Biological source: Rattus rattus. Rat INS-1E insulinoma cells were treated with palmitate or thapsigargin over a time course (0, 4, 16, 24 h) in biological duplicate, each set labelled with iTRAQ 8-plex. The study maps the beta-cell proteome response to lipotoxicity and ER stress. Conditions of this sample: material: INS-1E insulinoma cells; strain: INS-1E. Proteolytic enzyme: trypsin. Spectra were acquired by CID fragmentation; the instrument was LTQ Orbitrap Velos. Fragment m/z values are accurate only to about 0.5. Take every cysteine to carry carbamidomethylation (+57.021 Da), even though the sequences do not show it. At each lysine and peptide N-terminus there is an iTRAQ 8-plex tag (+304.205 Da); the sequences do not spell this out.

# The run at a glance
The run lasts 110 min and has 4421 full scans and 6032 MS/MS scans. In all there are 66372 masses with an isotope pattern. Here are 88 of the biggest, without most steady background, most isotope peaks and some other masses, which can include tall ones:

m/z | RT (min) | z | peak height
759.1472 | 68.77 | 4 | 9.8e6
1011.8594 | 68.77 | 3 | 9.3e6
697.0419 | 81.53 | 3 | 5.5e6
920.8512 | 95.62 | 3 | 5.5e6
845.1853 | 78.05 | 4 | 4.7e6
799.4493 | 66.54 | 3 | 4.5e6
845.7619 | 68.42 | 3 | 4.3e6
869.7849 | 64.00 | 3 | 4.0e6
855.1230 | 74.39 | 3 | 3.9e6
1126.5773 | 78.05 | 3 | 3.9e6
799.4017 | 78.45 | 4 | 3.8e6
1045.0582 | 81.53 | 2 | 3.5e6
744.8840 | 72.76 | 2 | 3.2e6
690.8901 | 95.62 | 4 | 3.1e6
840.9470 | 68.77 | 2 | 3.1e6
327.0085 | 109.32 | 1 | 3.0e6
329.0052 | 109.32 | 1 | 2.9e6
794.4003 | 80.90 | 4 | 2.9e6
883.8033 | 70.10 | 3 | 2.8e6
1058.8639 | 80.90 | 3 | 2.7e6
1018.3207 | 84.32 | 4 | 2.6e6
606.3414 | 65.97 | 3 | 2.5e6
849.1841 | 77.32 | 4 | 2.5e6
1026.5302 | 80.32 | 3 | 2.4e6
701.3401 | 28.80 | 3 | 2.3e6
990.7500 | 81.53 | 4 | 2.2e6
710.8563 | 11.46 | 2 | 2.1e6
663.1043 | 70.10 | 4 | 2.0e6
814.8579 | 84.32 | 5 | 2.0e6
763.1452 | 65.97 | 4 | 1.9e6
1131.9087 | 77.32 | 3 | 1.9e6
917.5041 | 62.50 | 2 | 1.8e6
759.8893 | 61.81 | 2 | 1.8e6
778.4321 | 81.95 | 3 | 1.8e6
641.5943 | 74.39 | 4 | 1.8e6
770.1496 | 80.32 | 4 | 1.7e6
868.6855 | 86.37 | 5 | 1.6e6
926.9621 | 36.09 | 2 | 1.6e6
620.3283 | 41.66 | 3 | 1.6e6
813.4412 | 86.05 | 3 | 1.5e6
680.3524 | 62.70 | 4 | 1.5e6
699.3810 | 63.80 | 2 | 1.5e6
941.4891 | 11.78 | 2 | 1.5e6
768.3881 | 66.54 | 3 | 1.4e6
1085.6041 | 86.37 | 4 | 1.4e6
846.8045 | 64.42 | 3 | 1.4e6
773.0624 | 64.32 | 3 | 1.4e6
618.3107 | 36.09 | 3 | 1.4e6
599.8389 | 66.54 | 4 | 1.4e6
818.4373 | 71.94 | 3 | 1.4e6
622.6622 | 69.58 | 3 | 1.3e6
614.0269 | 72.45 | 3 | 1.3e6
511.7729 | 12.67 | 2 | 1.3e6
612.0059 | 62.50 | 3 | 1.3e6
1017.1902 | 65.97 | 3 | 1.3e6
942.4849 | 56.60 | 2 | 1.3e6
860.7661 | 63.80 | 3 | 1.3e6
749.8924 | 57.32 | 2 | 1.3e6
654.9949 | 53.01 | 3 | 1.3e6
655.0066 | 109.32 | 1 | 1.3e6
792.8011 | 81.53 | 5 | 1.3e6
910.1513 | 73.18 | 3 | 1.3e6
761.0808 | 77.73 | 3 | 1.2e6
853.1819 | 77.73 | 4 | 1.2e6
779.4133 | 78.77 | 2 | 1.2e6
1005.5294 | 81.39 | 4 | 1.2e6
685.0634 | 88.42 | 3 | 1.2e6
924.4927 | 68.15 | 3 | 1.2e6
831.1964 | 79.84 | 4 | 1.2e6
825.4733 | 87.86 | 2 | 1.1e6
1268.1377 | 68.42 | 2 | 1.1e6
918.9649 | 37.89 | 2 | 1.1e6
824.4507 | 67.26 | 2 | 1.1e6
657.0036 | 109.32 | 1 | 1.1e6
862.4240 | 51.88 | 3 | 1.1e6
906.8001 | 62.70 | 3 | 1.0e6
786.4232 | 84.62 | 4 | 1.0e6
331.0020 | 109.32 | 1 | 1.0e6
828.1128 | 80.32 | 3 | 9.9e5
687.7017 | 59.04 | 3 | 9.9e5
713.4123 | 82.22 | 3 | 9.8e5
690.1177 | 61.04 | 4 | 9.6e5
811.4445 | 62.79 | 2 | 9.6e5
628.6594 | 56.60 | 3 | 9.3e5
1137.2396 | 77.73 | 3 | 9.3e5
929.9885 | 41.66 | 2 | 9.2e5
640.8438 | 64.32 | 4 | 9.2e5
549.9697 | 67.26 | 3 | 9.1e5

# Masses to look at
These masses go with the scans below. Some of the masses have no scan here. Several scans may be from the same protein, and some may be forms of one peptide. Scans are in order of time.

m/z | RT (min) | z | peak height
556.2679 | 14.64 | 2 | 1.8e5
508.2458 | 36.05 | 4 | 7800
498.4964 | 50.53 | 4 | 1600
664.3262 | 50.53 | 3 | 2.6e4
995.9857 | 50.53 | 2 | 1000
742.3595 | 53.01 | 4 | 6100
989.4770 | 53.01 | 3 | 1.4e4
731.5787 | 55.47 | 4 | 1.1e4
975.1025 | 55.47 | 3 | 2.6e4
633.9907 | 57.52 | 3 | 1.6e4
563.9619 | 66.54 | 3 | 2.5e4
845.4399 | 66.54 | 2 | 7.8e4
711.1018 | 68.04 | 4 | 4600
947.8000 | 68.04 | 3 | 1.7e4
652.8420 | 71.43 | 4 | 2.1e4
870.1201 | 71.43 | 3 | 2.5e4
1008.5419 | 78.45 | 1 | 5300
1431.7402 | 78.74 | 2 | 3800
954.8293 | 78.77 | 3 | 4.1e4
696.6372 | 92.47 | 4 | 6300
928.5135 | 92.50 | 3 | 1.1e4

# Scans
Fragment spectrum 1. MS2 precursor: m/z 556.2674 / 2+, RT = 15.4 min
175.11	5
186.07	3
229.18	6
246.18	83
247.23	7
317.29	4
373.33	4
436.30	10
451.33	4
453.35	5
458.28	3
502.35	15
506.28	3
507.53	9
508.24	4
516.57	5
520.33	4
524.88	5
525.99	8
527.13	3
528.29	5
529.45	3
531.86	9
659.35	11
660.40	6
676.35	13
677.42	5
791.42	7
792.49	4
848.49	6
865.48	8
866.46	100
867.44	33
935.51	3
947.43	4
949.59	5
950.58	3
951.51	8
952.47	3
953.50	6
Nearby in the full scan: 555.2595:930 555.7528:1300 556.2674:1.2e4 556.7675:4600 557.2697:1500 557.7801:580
Match: no reliable match

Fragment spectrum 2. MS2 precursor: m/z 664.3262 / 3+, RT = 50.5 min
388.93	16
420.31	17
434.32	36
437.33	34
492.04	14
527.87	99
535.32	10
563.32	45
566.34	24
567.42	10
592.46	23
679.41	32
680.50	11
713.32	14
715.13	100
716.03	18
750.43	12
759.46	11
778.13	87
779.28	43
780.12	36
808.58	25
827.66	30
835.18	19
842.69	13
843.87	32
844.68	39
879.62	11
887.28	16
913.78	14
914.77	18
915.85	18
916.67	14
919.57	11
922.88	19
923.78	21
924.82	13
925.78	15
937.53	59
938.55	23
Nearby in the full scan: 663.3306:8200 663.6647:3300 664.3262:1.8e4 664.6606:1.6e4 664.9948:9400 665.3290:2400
Match: EEGRYDEEIEVYR, near certain
Annotated peaks: y3 at 437.33, y4 at 566.34, y5 at 679.41, y6 at 808.58, y7 at 937.53, y11++ at 715.13, b1 at 434.32, b2 at 563.32, b4++ at 388.93, b6++ at 527.87, b9++ at 713.32, b10++ at 778.13, b11++ at 827.66, y3-NH3 at 420.31, b4-NH3 at 759.46, a2 at 535.32, b7++ or a3 at 592.46, y4 isotope at 567.42, y5 isotope at 680.50, y7 isotope at 938.55

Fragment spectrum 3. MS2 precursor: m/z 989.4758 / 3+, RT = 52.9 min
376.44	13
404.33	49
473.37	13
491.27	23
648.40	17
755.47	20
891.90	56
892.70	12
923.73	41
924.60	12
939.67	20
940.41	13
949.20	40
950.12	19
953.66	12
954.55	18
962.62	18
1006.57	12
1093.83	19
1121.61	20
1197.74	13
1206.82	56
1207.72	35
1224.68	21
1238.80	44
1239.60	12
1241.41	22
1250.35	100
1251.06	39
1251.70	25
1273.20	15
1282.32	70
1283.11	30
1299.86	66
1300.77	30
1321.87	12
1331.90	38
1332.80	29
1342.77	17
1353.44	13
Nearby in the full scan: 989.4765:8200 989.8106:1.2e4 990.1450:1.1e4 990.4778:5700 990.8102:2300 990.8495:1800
Match: VSPESSDDTSTTIVYRM(+15.99)ESLGERS, very likely
Annotated peaks: y6 at 648.40, y11 at 1342.77, y16++ at 923.73, y22++ at 1238.80, y23++ at 1282.32, b1 at 404.33, b2 at 491.27, b7 at 1006.57, b8 at 1121.61, b22++ at 1353.44, b23+++ at 954.55, y23-H2O++ at 1273.20, b2-H2O at 473.37, a1 at 376.44

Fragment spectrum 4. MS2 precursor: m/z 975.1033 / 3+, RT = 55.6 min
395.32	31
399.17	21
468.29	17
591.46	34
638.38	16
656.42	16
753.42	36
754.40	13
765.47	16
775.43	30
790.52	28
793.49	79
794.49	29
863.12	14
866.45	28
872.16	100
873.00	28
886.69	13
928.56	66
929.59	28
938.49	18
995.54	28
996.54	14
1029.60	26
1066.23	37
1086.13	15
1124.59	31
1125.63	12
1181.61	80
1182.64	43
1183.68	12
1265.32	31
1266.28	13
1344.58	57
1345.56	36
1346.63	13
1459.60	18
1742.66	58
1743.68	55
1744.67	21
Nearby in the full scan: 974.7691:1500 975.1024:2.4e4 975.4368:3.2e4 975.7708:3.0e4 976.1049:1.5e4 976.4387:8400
Match: YTSHYPQPGEDGYEEINEDYGR, near certain
Annotated peaks: y3 at 395.32, y6 at 753.42, y7 at 866.45, y8 at 995.54, y9 at 1124.59, y11 at 1344.58, y12 at 1459.60, y15 at 1742.66, y15++ at 872.16, y18++ at 1066.23, b1 at 468.29, b3 at 656.42, b4 at 793.49, b7 at 1181.61, b7++ at 591.46, b11++ at 790.52, b15++ at 1029.60, b16++ at 1086.13, b19++ at 1265.32, y15-H2O++ at 863.12, b3-H2O at 638.38, b4-H2O at 775.43, b5-H2O at 938.49, a4 at 765.47, a5 at 928.56, y6 isotope at 754.40, b4 isotope at 794.49, y8 isotope at 996.54, y9 isotope at 1125.63, b7 isotope at 1182.64, y11 isotope at 1345.56, y15 isotope at 1743.68

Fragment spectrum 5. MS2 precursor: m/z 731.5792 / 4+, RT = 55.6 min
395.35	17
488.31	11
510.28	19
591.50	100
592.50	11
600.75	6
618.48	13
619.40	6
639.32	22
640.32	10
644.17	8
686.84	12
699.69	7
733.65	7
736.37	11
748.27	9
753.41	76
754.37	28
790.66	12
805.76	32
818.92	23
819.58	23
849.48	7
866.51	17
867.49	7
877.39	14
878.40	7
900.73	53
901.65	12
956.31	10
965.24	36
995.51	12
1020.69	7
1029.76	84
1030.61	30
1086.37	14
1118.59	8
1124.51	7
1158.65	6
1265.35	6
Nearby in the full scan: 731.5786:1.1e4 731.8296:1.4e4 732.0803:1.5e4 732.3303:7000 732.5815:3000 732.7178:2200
The same neutral mass as scan 4, in a different charge state and at about the same time. Shared peaks include that scan's b15++, b16++, b19++, y3, y6, y7, y8 and y9.
Match: YTSHYPQPGEDGYEEINEDYGR, near certain
Annotated peaks: y3 at 395.35, y4 at 510.28, y5 at 639.32, y6 at 753.41, y7 at 866.51, y8 at 995.51, y9 at 1124.51, b7++ at 591.50, b11++ at 790.66, b12++ at 818.92, b13++ at 900.73, b14++ at 965.24, b15++ at 1029.76, b16++ at 1086.37, b19++ at 1265.35, y6-NH3 at 736.37, y7-NH3 at 849.48, b15-H2O++ at 1020.69, y5 isotope at 640.32, y6 isotope at 754.37, y7 isotope at 867.49

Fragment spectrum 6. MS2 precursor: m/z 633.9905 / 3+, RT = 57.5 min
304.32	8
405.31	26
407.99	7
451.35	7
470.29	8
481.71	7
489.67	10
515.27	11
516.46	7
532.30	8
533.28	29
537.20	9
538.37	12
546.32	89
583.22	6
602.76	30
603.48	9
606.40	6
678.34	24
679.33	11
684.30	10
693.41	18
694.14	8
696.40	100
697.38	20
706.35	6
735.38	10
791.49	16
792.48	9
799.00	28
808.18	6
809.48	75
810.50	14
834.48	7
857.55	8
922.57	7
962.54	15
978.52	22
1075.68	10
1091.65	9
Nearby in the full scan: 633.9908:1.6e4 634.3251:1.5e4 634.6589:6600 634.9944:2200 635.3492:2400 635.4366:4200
Match: STP(+15.99)EDQILYQTER, likely
Annotated peaks: y2 at 304.32, y3 at 405.31, y4 at 533.28, y5 at 696.40, y6 at 809.48, y7 at 922.57, y9++ at 583.22, b3 at 606.40, b4 at 735.38, b6 at 978.52, b6++ at 489.67, b7 at 1091.65, b7++ at 546.32, b8++ at 602.76, b9++ at 684.30, b11++ at 799.00, y4-H2O at 515.27, y5-H2O at 678.34, y6-H2O at 791.49, y5 isotope at 697.38, y6-H2O isotope at 792.48, y6 isotope at 810.50

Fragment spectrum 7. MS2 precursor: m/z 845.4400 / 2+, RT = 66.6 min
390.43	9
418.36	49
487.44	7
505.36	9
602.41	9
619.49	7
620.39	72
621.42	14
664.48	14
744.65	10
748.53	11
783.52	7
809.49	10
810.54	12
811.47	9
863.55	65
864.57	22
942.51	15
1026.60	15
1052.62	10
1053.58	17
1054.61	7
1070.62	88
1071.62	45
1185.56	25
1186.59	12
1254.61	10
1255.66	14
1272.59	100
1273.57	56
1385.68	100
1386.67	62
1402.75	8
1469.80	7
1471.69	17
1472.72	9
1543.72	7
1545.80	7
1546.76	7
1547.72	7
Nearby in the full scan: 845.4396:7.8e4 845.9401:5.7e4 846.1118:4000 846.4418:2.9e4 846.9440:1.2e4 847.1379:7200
Match: LSDQDYTQFIR, near certain
Annotated peaks: y5 at 664.48, y7 at 942.51, y8 at 1070.62, y9 at 1185.56, y10 at 1272.59, b1 at 418.36, b2 at 505.36, b3 at 620.39, b4 at 748.53, b5 at 863.55, b6 at 1026.60, b8 at 1255.66, b9 at 1402.75, y6-H2O at 809.49, y6-NH3 at 810.54, y8-H2O at 1052.62, y8-NH3 at 1053.58, y10-H2O at 1254.61, b2-H2O at 487.44, b3-H2O at 602.41, b9-NH3 at 1385.68, a1 at 390.43, b3 isotope at 621.42, b5 isotope at 864.57, y8-NH3 isotope at 1054.61, y8 isotope at 1071.62, y9 isotope at 1186.59, y10 isotope at 1273.57, b9-NH3 isotope at 1386.67

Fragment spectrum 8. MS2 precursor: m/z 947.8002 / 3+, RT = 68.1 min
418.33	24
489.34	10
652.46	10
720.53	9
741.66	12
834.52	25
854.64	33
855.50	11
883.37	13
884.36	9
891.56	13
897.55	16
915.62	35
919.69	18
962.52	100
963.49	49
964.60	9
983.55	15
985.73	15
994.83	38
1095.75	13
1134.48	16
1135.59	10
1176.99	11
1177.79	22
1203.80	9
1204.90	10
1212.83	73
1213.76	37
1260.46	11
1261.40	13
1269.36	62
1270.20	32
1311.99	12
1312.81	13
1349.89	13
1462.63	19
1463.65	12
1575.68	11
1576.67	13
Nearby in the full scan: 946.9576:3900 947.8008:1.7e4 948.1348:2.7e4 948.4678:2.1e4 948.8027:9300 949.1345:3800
Match: IAYSDEVRNELLGDAGNSSENQR, near certain
Annotated peaks: y6 at 720.53, y7 at 834.52, y8 at 891.56, y9 at 962.52, y11 at 1134.48, y18++ at 994.83, y20++ at 1095.75, y21++ at 1176.99, y22++ at 1212.83, b1 at 418.33, b2 at 489.34, b3 at 652.46, b6 at 983.55, b10++ at 741.66, b13++ at 883.37, y18-H2O++ at 985.73, y22-H2O++ at 1203.80, b21-H2O++ at 1261.40, b5 or b12++ at 854.64, y9 isotope at 963.49, y11 isotope at 1135.59

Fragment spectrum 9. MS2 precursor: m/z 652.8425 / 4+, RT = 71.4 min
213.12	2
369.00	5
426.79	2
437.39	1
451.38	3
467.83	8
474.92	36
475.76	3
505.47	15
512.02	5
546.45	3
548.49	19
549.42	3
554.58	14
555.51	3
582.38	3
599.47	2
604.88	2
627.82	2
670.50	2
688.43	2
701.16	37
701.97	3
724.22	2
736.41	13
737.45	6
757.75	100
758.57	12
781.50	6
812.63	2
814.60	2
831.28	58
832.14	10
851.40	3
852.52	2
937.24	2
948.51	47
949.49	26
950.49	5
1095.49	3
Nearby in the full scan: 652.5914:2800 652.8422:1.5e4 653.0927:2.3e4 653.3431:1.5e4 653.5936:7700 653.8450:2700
Match: KDGLSYQIFPDPSDFDR, near certain
Annotated peaks: y6 at 736.41, y7 at 851.40, y8 at 948.51, y8++ at 474.92, y9 at 1095.49, y9++ at 548.49, y10++ at 604.88, b4++ at 512.02, b7++ at 701.16, b8++ at 757.75, b9++ at 831.28, b11++ at 937.24, y8 isotope at 949.49

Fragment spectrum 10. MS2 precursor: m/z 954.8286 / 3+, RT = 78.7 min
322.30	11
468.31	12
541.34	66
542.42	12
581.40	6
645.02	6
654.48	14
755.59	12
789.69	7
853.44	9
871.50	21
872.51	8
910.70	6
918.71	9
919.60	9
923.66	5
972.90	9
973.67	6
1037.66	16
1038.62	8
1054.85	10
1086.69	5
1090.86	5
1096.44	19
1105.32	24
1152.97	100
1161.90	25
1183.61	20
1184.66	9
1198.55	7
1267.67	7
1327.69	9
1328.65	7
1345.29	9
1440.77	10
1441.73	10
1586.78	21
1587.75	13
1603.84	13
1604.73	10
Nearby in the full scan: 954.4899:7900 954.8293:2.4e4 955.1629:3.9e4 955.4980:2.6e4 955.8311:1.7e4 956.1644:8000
Match: SLEVTM(+15.99)TTPESVSDFYTLPVGIR, very likely
Annotated peaks: y5 at 541.34, y6 at 654.48, y7 at 755.59, y8 at 918.71, y11 at 1267.67, b8 at 1183.61, b15++ at 972.90, b16++ at 1054.85, b17++ at 1105.32, b18++ at 1161.90, b12-H2O++ at 789.69, b18-H2O++ at 1152.97, y5 isotope at 542.42, b8 isotope at 1184.66

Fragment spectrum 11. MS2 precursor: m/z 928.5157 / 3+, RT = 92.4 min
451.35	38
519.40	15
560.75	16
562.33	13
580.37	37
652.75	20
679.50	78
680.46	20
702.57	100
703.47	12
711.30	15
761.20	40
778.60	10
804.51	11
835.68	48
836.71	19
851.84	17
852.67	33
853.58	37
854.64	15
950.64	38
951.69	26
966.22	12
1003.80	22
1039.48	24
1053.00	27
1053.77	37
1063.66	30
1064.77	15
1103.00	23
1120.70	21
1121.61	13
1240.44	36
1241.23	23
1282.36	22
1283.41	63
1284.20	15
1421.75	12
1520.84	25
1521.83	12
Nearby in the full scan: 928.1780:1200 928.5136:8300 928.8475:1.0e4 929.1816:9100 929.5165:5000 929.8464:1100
Match: TLSSCPAVDSVVSLLDGVVEK, near certain
Annotated peaks: y1 at 451.35, y2 at 580.37, y3 at 679.50, y4 at 778.60, y5 at 835.68, y6 at 950.64, y7 at 1063.66, b2 at 519.40, b5 at 853.58, b8 at 1120.70, b11 at 1421.75, b11++ at 711.30, b12 at 1520.84, b12++ at 761.20, b13++ at 804.51, b17++ at 1003.80, b18++ at 1053.00, b19++ at 1103.00, y2-H2O at 562.33, b11-H2O++ at 702.57, y16++ or b16-H2O++ at 966.22, y3 isotope at 680.46, y5 isotope at 836.71, b5 isotope at 854.64, y6 isotope at 951.69, y7 isotope at 1064.77, b8 isotope at 1121.61, b12 isotope at 1521.83

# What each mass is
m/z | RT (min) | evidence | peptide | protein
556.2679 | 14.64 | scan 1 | unknown | -
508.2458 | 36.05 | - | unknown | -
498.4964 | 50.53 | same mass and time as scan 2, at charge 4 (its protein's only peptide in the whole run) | EEGRYDEEIEVYR | Tmem201 (rests on one peptide)
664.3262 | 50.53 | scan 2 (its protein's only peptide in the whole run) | EEGRYDEEIEVYR | Tmem201 (rests on one peptide)
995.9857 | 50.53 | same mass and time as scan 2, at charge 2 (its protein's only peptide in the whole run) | EEGRYDEEIEVYR | Tmem201 (rests on one peptide)
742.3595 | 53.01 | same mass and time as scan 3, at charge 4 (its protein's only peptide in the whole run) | VSPESSDDTSTTIVYRM(+15.99)ESLGERS | Gls (rests on one peptide)
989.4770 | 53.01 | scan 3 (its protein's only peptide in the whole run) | VSPESSDDTSTTIVYRM(+15.99)ESLGERS | Gls (rests on one peptide)
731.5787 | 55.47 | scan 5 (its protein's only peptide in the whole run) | YTSHYPQPGEDGYEEINEDYGR | Slc35g2 (rests on one peptide)
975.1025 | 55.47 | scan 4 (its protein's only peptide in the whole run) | YTSHYPQPGEDGYEEINEDYGR | Slc35g2 (rests on one peptide)
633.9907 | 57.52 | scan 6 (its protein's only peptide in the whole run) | STP(+15.99)EDQILYQTER (uncertain) | Mlec, if the peptide is right (rests on one peptide)
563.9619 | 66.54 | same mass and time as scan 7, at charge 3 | LSDQDYTQFIR | Mrps9
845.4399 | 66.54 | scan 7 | LSDQDYTQFIR | Mrps9
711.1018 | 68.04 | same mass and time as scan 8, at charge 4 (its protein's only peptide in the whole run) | IAYSDEVRNELLGDAGNSSENQR | Vti1a (or a close relative) (rests on one peptide)
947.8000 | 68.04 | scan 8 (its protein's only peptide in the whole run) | IAYSDEVRNELLGDAGNSSENQR | Vti1a (or a close relative) (rests on one peptide)
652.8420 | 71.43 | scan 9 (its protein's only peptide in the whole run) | KDGLSYQIFPDPSDFDR | Lbh (rests on one peptide)
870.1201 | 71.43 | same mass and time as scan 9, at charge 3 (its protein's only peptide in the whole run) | KDGLSYQIFPDPSDFDR | Lbh (rests on one peptide)
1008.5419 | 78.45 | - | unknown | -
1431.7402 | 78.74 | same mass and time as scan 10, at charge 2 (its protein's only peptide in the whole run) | SLEVTM(+15.99)TTPESVSDFYTLPVGIR | Gusb (rests on one peptide)
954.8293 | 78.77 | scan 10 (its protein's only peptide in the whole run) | SLEVTM(+15.99)TTPESVSDFYTLPVGIR | Gusb (rests on one peptide)
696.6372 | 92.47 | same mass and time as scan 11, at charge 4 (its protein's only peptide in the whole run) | TLSSCPAVDSVVSLLDGVVEK | Maea (rests on one peptide)
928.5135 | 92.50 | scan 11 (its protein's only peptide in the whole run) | TLSSCPAVDSVVSLLDGVVEK | Maea (rests on one peptide)